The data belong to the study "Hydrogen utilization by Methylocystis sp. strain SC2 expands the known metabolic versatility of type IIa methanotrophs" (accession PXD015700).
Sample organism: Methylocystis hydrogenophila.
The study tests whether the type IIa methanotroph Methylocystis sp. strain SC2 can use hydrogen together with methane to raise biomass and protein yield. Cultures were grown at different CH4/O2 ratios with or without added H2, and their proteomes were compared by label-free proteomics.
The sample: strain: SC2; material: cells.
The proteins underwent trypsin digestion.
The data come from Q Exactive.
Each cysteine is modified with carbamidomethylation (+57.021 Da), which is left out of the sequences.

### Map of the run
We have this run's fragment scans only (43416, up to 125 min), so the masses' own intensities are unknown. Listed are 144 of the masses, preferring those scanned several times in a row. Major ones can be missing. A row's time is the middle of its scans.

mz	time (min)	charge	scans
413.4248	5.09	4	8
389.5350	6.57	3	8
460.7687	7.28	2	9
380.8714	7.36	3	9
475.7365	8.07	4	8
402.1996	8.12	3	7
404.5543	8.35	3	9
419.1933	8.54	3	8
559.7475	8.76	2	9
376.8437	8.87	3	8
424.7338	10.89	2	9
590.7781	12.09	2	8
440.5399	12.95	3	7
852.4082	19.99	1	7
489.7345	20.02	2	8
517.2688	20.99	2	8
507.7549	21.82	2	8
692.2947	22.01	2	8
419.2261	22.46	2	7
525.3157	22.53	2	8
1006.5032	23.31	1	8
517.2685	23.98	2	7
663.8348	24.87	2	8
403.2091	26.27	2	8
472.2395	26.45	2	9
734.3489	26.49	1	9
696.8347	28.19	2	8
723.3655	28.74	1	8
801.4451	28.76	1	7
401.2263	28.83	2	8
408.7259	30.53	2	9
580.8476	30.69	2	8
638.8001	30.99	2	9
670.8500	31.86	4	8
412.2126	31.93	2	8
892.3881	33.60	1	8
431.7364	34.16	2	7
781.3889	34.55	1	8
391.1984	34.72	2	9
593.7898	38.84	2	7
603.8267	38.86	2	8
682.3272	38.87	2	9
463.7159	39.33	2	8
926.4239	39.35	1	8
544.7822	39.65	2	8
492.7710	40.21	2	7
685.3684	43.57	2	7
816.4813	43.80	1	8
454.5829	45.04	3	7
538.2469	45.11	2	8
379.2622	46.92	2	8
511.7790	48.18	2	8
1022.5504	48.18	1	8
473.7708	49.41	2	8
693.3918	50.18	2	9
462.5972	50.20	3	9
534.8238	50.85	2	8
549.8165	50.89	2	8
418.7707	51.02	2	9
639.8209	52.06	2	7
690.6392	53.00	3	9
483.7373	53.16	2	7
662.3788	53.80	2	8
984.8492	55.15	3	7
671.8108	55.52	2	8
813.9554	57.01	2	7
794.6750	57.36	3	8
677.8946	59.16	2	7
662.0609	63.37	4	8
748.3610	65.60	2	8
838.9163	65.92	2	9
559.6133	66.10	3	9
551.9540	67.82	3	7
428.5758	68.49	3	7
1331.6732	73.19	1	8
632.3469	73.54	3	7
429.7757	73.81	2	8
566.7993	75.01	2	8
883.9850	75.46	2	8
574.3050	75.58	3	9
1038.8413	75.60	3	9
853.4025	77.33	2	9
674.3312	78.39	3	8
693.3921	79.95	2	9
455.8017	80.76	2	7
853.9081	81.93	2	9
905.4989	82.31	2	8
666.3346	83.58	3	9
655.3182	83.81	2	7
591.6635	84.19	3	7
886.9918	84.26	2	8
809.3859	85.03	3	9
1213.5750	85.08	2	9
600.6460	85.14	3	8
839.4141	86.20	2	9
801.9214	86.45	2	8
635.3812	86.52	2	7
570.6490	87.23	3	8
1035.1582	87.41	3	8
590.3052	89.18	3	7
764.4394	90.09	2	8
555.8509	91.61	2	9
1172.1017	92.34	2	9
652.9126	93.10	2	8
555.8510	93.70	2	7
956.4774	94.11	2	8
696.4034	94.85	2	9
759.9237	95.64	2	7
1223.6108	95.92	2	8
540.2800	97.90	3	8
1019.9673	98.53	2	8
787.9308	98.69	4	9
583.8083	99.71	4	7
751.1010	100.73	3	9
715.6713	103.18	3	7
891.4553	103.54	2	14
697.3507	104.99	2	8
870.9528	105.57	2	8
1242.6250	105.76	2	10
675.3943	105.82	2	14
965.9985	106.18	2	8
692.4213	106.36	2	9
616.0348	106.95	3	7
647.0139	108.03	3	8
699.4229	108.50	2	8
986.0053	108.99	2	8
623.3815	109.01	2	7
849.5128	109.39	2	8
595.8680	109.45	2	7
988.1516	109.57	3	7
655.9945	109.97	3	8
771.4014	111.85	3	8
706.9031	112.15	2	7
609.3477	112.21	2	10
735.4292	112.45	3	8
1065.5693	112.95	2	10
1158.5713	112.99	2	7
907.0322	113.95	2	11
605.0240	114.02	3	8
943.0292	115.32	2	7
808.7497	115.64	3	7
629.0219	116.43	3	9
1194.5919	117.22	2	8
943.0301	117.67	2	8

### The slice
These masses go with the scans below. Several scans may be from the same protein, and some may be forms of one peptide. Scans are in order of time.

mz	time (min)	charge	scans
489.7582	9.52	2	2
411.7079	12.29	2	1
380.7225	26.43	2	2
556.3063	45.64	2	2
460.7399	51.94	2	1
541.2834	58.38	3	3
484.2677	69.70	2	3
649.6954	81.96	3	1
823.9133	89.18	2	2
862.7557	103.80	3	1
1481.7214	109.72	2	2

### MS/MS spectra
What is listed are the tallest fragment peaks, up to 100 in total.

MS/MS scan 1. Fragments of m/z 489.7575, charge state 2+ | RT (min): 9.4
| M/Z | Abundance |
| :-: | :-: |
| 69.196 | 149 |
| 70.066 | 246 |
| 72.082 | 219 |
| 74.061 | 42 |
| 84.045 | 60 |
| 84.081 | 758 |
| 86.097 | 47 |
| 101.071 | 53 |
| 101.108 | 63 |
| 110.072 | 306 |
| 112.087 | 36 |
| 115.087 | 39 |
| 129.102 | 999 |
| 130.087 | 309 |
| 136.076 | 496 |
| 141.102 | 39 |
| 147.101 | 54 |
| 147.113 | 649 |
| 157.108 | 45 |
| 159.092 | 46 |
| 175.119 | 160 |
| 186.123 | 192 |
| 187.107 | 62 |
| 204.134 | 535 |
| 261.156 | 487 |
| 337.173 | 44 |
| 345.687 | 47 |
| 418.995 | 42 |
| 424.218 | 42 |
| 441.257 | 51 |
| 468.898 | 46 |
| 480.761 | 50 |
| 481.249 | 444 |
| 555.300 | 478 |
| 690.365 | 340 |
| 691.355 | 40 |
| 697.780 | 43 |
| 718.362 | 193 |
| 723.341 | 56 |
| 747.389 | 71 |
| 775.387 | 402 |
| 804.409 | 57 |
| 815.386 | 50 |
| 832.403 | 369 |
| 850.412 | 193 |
What each peak is:
147.113,y1 +K
204.134,y2 +G
261.156,y3 +G
424.218,y4 +Y
723.341,y8
441.257,b5
555.300,b6 +N
718.362,b7 +Y
775.387,b8 +G
832.403,b9 +G
129.102,y1-H2O
130.087,y1-NH3
186.123,y2-H2O
187.107,y2-NH3
815.386,b9-NH3
690.365,a7
747.389,a8
804.409,a9
481.249,p-NH3 2+
72.082,V immonium
84.081,K-NH3 immonium
101.108,K immonium
112.087,R-NH3 immonium
136.076,Y immonium
Interpretation: RVGAGNYGGK (prob. 0.99)
Protein: Formylmethanofuran--tetrahydromethanopterin formyltransferase (fhcD, A0A3G8M6M5, Methylocystis rosea)

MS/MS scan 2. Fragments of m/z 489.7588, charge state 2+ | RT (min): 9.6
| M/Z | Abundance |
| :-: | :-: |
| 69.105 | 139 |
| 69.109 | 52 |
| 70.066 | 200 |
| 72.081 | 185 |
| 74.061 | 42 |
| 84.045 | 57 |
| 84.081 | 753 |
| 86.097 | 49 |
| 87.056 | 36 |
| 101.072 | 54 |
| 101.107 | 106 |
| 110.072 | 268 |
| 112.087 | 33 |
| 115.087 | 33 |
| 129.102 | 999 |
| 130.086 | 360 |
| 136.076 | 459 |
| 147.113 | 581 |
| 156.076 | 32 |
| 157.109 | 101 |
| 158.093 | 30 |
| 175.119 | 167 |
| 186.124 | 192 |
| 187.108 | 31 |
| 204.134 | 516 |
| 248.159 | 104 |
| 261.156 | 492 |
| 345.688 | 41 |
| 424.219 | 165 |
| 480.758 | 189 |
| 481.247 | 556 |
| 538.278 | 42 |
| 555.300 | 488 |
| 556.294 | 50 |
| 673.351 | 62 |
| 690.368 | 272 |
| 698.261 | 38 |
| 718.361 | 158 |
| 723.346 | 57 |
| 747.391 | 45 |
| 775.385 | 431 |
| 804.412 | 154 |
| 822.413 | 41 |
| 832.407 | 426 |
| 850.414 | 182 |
The same precursor as scan 1 and at about the same time. Recurring here: that scan's b7, b8, b9, y1, y2, y3, y4 and y8.
What each peak is:
147.113,y1 +K
204.134,y2 +G
261.156,y3 +G
424.219,y4 +Y
723.346,y8
822.413,y9 +V
555.300,b6
718.361,b7 +Y
775.385,b8 +G
832.407,b9 +G
129.102,y1-H2O
130.086,y1-NH3
186.124,y2-H2O
187.108,y2-NH3
538.278,b6-NH3
690.368,a7
747.391,a8
804.412,a9
480.758,p-H2O 2+
481.247,p-NH3 2+
72.081,V immonium
84.081,K-NH3 immonium
87.056,N immonium
101.107,K immonium
112.087,R-NH3 immonium
136.076,Y immonium
Interpretation: RVGAGNYGGK (prob. 0.99)
Protein: Formylmethanofuran--tetrahydromethanopterin formyltransferase (fhcD, A0A3G8M6M5, Methylocystis rosea)

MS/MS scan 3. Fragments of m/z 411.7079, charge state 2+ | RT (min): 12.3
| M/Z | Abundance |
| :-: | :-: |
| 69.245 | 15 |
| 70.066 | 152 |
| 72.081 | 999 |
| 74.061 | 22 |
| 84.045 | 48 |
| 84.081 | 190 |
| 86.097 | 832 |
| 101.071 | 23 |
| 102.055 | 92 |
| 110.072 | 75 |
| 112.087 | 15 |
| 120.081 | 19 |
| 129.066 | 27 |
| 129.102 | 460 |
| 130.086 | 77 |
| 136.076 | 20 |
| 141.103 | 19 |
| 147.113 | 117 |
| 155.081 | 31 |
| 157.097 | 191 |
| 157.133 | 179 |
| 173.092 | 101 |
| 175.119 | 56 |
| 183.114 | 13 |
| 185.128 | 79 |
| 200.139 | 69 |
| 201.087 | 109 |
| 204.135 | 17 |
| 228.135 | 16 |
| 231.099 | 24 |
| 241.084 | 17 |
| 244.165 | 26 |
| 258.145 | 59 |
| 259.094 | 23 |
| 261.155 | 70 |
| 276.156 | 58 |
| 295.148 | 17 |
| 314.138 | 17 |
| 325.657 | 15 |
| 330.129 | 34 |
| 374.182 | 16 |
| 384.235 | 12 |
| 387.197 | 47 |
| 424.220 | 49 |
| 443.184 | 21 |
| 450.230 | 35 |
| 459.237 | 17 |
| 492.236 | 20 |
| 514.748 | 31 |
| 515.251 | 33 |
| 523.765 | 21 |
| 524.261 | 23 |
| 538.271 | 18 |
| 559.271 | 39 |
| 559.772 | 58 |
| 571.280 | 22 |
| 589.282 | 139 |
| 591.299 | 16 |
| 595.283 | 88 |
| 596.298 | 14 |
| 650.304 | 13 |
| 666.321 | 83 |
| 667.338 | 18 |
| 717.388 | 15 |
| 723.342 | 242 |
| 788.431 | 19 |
Against scan 1, the neutral mass is about 156.10 Da lighter. Shared peaks include scan 1's y1, y2, y3, y4 and y8.
What each peak is:
147.113,y1 +K
204.135,y2 +G
261.155,y3 +G
424.220,y4 +Y
595.283,y6 +GN
666.321,y7 +A
723.342,y8 +G
157.097,b2 +VG
228.135,b3 +A
130.086,y1-NH3
129.102,a2
200.139,a3
101.071,internal GA-CO
129.066,internal GA
72.081,V immonium
84.081,K-NH3 immonium
136.076,Y immonium
Interpretation: VGAGNYGGK (prob. 0.99)
Protein: Formylmethanofuran--tetrahydromethanopterin formyltransferase (fhcD, A0A3G8M6M5, Methylocystis rosea)

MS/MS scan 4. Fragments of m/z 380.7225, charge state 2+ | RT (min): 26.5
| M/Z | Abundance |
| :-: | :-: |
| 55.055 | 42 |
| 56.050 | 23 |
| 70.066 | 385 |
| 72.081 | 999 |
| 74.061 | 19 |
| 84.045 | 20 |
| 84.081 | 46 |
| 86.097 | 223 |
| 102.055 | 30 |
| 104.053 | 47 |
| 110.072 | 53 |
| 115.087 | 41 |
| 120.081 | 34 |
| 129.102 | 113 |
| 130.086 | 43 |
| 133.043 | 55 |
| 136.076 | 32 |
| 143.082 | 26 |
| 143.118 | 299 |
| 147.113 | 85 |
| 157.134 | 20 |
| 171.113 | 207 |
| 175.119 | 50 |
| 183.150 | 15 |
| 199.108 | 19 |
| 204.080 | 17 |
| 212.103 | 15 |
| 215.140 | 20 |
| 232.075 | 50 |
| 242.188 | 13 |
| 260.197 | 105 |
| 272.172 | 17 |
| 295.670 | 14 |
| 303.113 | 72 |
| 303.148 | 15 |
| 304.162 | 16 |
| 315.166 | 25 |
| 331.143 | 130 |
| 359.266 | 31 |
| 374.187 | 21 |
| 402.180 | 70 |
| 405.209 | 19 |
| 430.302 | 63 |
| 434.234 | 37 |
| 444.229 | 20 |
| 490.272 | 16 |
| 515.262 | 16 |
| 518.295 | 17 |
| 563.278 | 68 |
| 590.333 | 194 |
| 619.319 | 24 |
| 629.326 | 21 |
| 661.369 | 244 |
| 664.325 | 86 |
What each peak is:
147.113,y1 +K
260.197,y2 +L
359.266,y3 +V
430.302,y4 +A
590.333,y5 +C
295.670,y5 2+
661.369,y6 +A
171.113,b2 +VA
331.143,b3 +C
402.180,b4 +A
129.102,y1-H2O
130.086,y1-NH3
242.188,y2-H2O
143.118,a2
303.148,a3
374.187,a4
204.080,internal AC-CO
232.075,internal AC
303.113,internal ACA
444.229,internal CAVL
72.081,V immonium
84.081,K-NH3 immonium
86.097,L/I immonium
133.043,C(cam) immonium
Interpretation: VACAVLK (prob. 0.99)
Protein: Superoxide dismutase family protein (F7D13_12185, A0ABX6EL55, Methylocystis rosea)

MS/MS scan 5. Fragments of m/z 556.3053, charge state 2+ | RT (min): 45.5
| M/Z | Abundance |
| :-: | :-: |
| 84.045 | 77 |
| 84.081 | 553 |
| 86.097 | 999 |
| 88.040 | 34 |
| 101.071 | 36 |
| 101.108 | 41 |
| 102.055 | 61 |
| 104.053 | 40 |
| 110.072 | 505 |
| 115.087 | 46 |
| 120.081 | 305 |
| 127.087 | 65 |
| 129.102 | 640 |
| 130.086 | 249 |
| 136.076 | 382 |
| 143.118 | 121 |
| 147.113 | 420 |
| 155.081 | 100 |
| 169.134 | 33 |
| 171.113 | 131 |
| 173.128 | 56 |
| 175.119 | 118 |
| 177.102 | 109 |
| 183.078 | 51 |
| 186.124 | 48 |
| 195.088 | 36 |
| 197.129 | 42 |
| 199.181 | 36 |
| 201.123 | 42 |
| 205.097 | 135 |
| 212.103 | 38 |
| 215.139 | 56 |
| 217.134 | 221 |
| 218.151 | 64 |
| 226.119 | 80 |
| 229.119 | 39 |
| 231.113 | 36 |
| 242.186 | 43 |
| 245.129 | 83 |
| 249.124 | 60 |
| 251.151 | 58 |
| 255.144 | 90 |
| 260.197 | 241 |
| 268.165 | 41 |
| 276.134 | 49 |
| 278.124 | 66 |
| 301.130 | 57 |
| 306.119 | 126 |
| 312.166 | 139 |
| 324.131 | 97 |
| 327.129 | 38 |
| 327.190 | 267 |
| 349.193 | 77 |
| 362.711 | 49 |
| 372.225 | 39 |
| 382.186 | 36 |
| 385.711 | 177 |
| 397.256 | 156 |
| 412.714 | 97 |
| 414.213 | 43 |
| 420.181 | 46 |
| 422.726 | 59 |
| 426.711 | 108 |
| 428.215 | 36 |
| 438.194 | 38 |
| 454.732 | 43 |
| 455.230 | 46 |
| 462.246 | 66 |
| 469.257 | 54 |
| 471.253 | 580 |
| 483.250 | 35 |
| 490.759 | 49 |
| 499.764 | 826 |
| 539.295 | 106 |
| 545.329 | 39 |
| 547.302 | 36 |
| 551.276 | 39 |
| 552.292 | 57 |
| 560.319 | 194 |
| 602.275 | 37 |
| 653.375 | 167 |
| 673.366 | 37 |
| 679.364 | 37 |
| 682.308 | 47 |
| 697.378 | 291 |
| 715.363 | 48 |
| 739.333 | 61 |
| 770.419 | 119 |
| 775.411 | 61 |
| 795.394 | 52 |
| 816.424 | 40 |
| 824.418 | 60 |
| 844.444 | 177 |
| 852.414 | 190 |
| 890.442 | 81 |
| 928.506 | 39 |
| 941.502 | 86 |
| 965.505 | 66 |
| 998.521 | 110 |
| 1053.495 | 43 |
What each peak is:
147.113,y1 +K
260.197,y2 +L
397.256,y3 +H
560.319,y4 +Y
697.378,y5 +H
349.193,y5 2+
844.444,y6 +F
422.726,y6 2+
941.502,y7 +P
471.253,y7 2+
998.521,y8 +G
499.764,y8 2+
171.113,b2 +LG
268.165,b3 +P
552.292,b5 +FH
715.363,b6 +Y
852.414,b7 +H
426.711,b7 2+
965.505,b8 +L
483.250,b8 2+
129.102,y1-H2O
130.086,y1-NH3
242.186,y2-H2O
414.213,y6-NH3 2+
143.118,a2
824.418,a7
547.302,p-H2O 2+
127.087,internal GP-CO
155.081,internal GP
217.134,internal PF-CO
245.129,internal PF
251.151,internal HL
301.130,internal HY
382.186,internal PFH
551.276,internal HYHL
682.308,internal PFHYH
795.394,internal PFHYHL
84.081,K-NH3 immonium
86.097,L/I immonium
101.108,K immonium
110.072,H immonium
120.081,F immonium
136.076,Y immonium
Interpretation: LGPFHYHLK (prob. 0.99)
Protein: Formylmethanofuran--tetrahydromethanopterin formyltransferase (fhcD, A0A3G8M6M5, Methylocystis rosea)

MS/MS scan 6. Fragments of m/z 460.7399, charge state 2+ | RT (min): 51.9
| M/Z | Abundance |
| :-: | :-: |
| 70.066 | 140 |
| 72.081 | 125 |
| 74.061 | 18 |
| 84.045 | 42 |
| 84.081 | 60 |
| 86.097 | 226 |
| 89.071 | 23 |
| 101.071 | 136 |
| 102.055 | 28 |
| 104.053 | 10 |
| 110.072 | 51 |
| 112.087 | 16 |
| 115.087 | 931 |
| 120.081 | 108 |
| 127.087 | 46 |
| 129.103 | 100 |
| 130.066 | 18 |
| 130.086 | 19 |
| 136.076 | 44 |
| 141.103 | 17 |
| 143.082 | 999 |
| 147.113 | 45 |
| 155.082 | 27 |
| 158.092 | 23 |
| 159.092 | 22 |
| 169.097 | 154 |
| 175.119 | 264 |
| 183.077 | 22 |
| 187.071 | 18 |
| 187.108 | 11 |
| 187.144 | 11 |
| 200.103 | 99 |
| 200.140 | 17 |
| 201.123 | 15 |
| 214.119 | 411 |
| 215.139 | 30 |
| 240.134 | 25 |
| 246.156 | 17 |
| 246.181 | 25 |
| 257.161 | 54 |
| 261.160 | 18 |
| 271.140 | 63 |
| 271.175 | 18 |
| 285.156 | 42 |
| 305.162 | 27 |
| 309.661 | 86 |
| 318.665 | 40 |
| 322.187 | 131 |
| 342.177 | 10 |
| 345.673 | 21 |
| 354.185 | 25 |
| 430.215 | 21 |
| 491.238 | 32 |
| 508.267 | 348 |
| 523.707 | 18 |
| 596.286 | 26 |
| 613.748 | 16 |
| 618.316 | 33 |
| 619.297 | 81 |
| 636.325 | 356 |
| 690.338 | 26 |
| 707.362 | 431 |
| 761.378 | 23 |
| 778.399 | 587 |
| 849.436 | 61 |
What each peak is:
175.119,y1 +R
322.187,y2 +F
508.267,y3 +W
636.325,y4 +Q
318.665,y4 2+
707.362,y5 +A
354.185,y5 2+
778.399,y6 +A
849.436,y7 +A
143.082,b2 +AA
214.119,b3 +A
285.156,b4 +A
158.092,y1-NH3
305.162,y2-NH3
491.238,y3-NH3
618.316,y4-H2O
619.297,y4-NH3
690.338,y5-NH3
345.673,y5-NH3 2+
761.378,y6-NH3
115.087,a2
257.161,a4
200.103,internal AQ
271.140,internal AAQ
342.177,internal AAAQ
84.045,Q-NH3 immonium
101.071,Q immonium
112.087,R-NH3 immonium
120.081,F immonium
159.092,W immonium
Interpretation: AAAAQWFR (prob. 0.99)
Protein: Sel1 repeat family protein (F7D13_09960, A0ABX6EMR5, Methylocystis rosea)

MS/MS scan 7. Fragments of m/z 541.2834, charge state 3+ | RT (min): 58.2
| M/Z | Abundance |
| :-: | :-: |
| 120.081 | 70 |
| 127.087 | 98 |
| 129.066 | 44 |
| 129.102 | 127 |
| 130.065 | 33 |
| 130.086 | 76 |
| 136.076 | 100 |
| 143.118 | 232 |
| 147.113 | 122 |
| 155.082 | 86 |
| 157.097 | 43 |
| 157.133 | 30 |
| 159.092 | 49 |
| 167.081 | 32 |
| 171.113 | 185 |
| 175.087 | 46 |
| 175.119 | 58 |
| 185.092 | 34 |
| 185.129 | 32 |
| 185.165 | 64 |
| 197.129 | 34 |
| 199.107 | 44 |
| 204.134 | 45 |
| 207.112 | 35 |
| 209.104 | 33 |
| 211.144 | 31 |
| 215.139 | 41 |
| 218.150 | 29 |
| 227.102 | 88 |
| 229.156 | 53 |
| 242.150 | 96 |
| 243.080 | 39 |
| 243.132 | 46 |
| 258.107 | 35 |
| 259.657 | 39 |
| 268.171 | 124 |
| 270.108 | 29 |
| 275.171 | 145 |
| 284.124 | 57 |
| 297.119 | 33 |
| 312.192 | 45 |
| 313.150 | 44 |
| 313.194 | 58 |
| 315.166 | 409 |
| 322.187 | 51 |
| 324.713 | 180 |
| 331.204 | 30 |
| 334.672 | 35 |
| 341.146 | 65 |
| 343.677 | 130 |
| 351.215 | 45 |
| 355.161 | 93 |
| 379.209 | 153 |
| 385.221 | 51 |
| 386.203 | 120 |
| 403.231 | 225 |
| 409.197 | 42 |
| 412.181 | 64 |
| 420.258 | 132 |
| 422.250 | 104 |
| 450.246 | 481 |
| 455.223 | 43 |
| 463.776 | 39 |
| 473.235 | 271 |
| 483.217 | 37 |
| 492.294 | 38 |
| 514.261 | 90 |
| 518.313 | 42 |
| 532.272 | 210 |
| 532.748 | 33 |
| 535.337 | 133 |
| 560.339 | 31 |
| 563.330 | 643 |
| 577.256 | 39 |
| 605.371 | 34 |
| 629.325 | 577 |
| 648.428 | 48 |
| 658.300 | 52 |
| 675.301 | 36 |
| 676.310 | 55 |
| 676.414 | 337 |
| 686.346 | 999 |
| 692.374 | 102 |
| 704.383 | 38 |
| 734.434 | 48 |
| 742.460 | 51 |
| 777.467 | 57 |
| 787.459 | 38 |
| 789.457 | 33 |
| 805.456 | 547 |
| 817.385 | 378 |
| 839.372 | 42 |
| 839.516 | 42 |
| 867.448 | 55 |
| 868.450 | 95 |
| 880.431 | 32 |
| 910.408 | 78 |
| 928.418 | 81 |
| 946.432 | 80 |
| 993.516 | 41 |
What each peak is:
147.113,y1 +K
218.150,y2 +A
275.171,y3 +G
403.231,y4 +Q
532.272,y5 +E
629.325,y6 +P
315.166,y6 2+
686.346,y7 +G
343.677,y7 2+
817.385,y8 +M
409.197,y8 2+
946.432,y9 +E
129.066,b2 +AG
242.150,b3 +L
379.209,b4 +H
450.246,b5 +A
563.330,b6 +I
676.414,b7 +I
805.456,b8 +E
993.516,b10 +MG
129.102,y1-H2O
130.086,y1-NH3
385.221,y4-H2O
386.203,y4-NH3
514.261,y5-H2O
334.672,y7-H2O 2+
928.418,y9-H2O
351.215,a4
422.250,a5
535.337,a6
777.467,a8
127.087,internal GP-CO
143.118,internal GL-CO
155.082,internal GP
157.133,internal AI-CO
171.113,internal GL
185.129,internal AI
199.107,internal PE-CO
209.104,internal HA
215.139,internal IE-CO
227.102,internal PE
243.132,internal IE
258.107,internal EQ
284.124,internal GPE
322.187,internal LHA
355.161,internal PEQ
412.181,internal GPEQ
483.217,internal PEQGA
Interpretation: AGLHAIIEMGPEQGAK (prob. 0.99)
Protein: Formylmethanofuran--tetrahydromethanopterin formyltransferase (fhcD, A0A3G8M6M5, Methylocystis rosea)

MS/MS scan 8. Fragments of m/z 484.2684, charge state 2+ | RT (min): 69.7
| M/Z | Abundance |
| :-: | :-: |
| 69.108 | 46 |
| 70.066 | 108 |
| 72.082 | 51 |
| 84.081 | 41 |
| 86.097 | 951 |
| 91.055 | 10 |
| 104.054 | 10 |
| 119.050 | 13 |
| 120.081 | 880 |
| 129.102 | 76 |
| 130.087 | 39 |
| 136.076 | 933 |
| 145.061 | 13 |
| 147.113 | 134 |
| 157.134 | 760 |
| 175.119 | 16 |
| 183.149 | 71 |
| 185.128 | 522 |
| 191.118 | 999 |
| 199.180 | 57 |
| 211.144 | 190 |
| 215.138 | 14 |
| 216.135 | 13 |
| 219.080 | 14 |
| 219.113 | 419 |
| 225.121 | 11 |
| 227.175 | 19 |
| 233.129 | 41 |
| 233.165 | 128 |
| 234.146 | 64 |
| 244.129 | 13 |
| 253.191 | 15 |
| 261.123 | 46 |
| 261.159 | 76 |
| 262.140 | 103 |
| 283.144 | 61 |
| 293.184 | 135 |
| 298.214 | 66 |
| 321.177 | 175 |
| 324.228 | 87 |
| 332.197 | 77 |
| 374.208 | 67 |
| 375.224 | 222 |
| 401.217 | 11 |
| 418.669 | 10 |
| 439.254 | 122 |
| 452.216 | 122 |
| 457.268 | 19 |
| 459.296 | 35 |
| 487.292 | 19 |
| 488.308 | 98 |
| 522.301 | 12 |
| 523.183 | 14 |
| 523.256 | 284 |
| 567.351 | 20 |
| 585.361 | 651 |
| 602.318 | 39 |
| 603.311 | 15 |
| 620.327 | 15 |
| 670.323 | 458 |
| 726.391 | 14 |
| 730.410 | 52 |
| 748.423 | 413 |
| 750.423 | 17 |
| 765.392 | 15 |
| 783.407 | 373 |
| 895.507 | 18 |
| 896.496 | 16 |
What each peak is:
147.113,y1 +K
234.146,y2 +S
321.177,y3 +S
452.216,y4 +M
523.256,y5 +A
670.323,y6 +F
783.407,y7 +L
896.496,y8 +L
185.128,b2 +AL
298.214,b3 +L
129.102,y1-H2O
130.087,y1-NH3
216.135,y2-H2O
765.392,y7-H2O
157.134,a2
191.118,internal FA-CO
199.180,internal LL-CO
219.080,internal MS
219.113,internal FA
227.175,internal LL
233.165,internal LF-CO
261.159,internal LF
332.197,internal LFA
84.081,K-NH3 immonium
86.097,L/I immonium
104.054,M immonium
120.081,F immonium
Interpretation: ALLFAMSSK (prob. 0.99)
Protein: Formylmethanofuran--tetrahydromethanopterin formyltransferase (fhcD, A0A3G8M6M5, Methylocystis rosea)

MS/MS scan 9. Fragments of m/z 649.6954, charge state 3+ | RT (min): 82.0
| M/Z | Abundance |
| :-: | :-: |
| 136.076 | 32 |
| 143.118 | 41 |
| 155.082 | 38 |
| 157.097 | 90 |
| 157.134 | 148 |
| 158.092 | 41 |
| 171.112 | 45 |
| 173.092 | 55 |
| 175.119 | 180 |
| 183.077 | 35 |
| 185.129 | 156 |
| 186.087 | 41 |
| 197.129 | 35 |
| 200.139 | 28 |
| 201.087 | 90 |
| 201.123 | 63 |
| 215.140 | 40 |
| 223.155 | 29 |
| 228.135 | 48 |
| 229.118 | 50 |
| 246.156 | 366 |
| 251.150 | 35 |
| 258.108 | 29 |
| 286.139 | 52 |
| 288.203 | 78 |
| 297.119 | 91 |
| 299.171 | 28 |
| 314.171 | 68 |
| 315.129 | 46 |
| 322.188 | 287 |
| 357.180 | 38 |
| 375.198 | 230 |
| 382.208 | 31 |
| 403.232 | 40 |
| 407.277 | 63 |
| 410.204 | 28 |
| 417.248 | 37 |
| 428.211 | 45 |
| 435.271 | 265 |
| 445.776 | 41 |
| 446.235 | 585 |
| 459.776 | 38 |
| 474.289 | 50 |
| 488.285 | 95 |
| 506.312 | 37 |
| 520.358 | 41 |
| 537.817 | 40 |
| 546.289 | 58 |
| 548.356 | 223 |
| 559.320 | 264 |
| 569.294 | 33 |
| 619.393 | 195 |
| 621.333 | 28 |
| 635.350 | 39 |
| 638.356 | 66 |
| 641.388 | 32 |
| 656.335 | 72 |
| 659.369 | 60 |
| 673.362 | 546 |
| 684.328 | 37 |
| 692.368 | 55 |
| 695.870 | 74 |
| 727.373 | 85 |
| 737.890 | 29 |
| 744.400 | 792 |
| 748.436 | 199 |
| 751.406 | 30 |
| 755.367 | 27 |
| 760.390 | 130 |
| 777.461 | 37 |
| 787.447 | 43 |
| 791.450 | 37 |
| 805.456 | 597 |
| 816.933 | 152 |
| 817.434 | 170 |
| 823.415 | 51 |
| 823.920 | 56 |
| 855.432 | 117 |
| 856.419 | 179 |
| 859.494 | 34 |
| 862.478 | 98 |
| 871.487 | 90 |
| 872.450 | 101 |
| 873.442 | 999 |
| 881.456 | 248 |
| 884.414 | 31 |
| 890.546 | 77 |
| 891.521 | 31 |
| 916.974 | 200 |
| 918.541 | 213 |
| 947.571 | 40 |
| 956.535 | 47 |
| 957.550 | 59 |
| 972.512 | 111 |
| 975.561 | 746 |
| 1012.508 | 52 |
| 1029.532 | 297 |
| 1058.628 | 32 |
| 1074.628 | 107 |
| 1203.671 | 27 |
What each peak is:
175.119,y1 +R
246.156,y2 +A
375.198,y3 +E
446.235,y4 +A
559.320,y5 +L
673.362,y6 +N
744.400,y7 +A
873.442,y8 +E
972.512,y9 +V
1029.532,y10 +G
185.129,b2 +LA
322.188,b3 +H
435.271,b4 +I
548.356,b5 +L
619.393,b6 +A
748.436,b7 +E
805.456,b8 +G
403.232,b8 2+
918.541,b9 +L
459.776,b9 2+
975.561,b10 +G
488.285,b10 2+
1074.628,b11 +V
537.817,b11 2+
1203.671,b12 +E
158.092,y1-NH3
656.335,y6-NH3
727.373,y7-NH3
855.432,y8-H2O
856.419,y8-NH3
1012.508,y10-NH3
787.447,b8-H2O
957.550,b10-H2O
157.134,a2
407.277,a4
520.358,a5
777.461,a8
890.546,a9
947.571,a10
143.118,internal GL-CO
157.097,internal GV
171.112,internal GL
173.092,internal AE-CO
183.077,internal AE-H2O
186.087,internal AN
200.139,internal NL-CO
201.087,internal AE
201.123,internal VE-CO
223.155,internal HI-CO
228.135,internal NL
229.118,internal VE
251.150,internal HI
258.108,internal AEG
286.139,internal GVE
297.119,internal EAN-H2O
299.171,internal ANL
314.171,internal LAE
315.129,internal EAN
428.211,internal EANL
Interpretation: LAHILAEGLGVEANLAEAR (prob. 0.99)
Protein: a variant or close relative of Sel1 repeat family protein (F7D13_09960, A0ABX6EMR5, Methylocystis rosea)

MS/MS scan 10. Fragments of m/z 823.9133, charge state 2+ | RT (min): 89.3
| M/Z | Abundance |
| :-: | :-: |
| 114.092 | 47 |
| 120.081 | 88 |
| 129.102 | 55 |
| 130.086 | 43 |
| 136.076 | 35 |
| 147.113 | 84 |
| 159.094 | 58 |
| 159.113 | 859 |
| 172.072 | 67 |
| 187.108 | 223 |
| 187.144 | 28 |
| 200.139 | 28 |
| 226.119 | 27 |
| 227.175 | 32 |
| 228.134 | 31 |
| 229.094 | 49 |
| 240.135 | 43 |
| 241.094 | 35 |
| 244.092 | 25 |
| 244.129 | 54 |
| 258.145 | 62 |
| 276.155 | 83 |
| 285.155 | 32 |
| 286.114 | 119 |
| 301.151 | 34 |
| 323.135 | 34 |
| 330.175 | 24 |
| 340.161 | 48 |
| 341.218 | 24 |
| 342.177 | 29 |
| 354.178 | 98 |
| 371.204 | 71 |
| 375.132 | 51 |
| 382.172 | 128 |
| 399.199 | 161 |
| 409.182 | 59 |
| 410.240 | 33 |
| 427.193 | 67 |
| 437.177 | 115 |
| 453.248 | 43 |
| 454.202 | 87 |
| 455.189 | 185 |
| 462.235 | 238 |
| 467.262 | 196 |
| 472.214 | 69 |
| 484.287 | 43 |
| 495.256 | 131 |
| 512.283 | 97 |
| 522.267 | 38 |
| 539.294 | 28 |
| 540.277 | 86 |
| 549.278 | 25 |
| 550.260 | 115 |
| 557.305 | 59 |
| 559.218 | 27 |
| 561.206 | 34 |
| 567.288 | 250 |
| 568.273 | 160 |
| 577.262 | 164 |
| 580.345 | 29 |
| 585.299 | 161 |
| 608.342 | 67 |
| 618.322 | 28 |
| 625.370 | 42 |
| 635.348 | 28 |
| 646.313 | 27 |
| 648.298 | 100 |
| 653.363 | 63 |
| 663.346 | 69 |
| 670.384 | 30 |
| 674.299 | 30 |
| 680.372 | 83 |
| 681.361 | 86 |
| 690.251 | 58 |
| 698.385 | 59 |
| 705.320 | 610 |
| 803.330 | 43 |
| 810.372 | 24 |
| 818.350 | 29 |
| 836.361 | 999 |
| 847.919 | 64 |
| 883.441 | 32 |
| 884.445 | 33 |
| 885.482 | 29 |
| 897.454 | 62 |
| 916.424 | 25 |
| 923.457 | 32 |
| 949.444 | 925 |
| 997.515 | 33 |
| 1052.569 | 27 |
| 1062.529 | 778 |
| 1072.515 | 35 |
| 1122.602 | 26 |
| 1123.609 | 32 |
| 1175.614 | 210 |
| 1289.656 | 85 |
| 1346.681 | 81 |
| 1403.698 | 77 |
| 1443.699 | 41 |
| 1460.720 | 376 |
What each peak is: no ion series assigned
Interpretation: no confident match

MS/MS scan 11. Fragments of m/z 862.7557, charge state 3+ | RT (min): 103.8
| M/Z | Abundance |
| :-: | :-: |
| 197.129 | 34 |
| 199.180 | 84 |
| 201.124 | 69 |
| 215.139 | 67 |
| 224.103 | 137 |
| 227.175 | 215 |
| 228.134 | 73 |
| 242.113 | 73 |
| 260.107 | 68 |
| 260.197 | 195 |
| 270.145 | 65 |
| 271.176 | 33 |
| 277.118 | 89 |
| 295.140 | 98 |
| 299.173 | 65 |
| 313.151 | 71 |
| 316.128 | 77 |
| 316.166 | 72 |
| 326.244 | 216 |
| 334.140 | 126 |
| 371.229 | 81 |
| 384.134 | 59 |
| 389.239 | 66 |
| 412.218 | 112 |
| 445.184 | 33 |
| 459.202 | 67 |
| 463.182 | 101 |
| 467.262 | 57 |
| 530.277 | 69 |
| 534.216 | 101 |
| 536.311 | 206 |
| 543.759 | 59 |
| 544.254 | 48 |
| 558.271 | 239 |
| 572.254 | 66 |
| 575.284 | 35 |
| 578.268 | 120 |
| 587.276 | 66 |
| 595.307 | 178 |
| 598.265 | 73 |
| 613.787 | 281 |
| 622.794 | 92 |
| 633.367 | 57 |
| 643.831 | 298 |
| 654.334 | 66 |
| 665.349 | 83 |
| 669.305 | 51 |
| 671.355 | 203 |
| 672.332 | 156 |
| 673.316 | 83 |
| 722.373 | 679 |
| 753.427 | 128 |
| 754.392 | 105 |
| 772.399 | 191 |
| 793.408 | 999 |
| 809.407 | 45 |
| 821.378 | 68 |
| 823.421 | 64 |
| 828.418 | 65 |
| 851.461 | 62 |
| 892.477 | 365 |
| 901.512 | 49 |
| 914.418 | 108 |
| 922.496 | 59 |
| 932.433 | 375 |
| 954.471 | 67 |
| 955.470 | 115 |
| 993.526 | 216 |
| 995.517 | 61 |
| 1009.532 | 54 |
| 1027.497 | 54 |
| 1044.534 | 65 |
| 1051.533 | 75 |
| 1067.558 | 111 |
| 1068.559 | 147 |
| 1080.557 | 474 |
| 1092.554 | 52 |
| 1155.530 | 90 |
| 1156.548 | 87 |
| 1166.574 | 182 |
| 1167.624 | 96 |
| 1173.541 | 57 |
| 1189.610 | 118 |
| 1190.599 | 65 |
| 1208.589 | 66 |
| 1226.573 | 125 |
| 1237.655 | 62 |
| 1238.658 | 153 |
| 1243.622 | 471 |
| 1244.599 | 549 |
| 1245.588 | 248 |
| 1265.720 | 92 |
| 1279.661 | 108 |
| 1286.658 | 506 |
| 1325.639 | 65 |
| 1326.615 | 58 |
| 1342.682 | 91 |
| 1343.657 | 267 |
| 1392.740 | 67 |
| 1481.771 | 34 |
What each peak is:
260.197,y2 +IK
389.239,y3 +E
536.311,y4 +F
665.349,y5 +E
722.373,y6 +G
793.408,y7 +A
892.477,y8 +V
993.526,y9 +T
1080.557,y10 +S
1243.622,y11 +Y
1342.682,y12 +V
1208.589,y22 2+
299.173,b3 +LGQ
459.202,b4 +C
558.271,b5 +V
671.355,b6 +L
772.399,b7 +T
932.433,b8 +C
1173.541,b11 +PGS
1343.657,b13 +AV
371.229,y3-H2O
654.334,b6-NH3
754.392,b7-H2O
914.418,b8-H2O
1155.530,b11-H2O
1226.573,b12-H2O
1325.639,b13-H2O
1326.615,b13-NH3
271.176,a3
530.277,a5
197.129,internal LT-H2O
201.124,internal TV
215.139,internal LT
224.103,internal PGS-H2O
228.134,internal VAG
242.113,internal PGS
260.107,internal CV
277.118,internal EF
313.151,internal PGSA
316.128,internal GEF-H2O
334.140,internal GEF
412.218,internal PGSAV
445.184,internal GQCV
463.182,internal GEFE
575.284,internal PGSAVY
Interpretation: LGQCVLTCPGSAVYSTVAGEFEIK (prob. 0.99)
Protein: Formylmethanofuran--tetrahydromethanopterin formyltransferase (fhcD, A0A3G8M6M5, Methylocystis rosea)

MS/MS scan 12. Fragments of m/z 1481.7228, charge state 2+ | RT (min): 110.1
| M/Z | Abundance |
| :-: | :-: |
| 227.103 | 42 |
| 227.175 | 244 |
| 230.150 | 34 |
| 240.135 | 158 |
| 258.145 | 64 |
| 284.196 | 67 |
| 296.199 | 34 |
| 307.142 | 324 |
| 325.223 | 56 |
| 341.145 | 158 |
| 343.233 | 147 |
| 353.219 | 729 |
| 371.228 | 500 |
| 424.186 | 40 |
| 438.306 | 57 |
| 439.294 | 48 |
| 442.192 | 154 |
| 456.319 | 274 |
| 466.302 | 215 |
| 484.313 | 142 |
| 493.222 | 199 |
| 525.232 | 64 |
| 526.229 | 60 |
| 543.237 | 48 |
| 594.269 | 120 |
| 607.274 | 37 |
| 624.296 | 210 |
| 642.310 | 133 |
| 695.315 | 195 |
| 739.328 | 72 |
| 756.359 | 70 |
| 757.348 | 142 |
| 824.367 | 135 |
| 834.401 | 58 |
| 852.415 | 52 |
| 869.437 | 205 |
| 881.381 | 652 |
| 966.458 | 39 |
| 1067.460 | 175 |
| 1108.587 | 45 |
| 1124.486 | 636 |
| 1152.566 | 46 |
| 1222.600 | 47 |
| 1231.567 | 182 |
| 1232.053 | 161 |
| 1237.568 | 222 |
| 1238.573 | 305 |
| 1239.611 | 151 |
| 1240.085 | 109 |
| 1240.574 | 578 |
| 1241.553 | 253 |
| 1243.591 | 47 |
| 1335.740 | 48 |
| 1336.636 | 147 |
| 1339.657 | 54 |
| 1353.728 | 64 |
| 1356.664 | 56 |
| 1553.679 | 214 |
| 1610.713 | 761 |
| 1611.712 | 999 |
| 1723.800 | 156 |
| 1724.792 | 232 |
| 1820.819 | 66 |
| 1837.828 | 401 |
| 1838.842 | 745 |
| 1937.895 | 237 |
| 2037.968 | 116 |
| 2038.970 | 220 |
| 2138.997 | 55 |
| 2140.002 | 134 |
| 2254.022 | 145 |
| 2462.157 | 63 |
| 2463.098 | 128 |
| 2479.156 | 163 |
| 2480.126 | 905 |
What each peak is: no ion series assigned
Interpretation: no reliable match

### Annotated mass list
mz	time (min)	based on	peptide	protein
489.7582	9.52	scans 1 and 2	RVGAGNYGGK	fhcD
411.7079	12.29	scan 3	VGAGNYGGK	fhcD
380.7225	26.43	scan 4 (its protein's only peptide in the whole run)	VACAVLK	Superoxide dismutase family protein (A0ABX6EL55) (rests on one peptide)
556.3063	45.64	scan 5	LGPFHYHLK	fhcD
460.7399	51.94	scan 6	AAAAQWFR	Sel1 repeat family protein (A0ABX6EMR5)
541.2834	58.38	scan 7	AGLHAIIEMGPEQGAK	fhcD
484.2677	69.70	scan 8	ALLFAMSSK	fhcD
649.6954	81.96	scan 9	LAHILAEGLGVEANLAEAR	a variant or close relative of Sel1 repeat family protein (A0ABX6EMR5)
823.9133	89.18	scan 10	unlabelled	-
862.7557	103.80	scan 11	LGQCVLTCPGSAVYSTVAGEFEIK	fhcD
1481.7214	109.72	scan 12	unlabelled	-

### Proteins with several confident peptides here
- Scans 1, 2, 3, 5, 7, 8 and 11: 6 peptides of Formylmethanofuran--tetrahydromethanopterin formyltransferase (fhcD, A0A3G8M6M5, Methylocystis rosea). These scans cover residues 77-85, 95-118 and 264-298 of its 302 residues.
- Scans 6 and 9: 2 peptides of Sel1 repeat family protein (F7D13_09960, A0ABX6EMR5, Methylocystis rosea) or of its close relatives.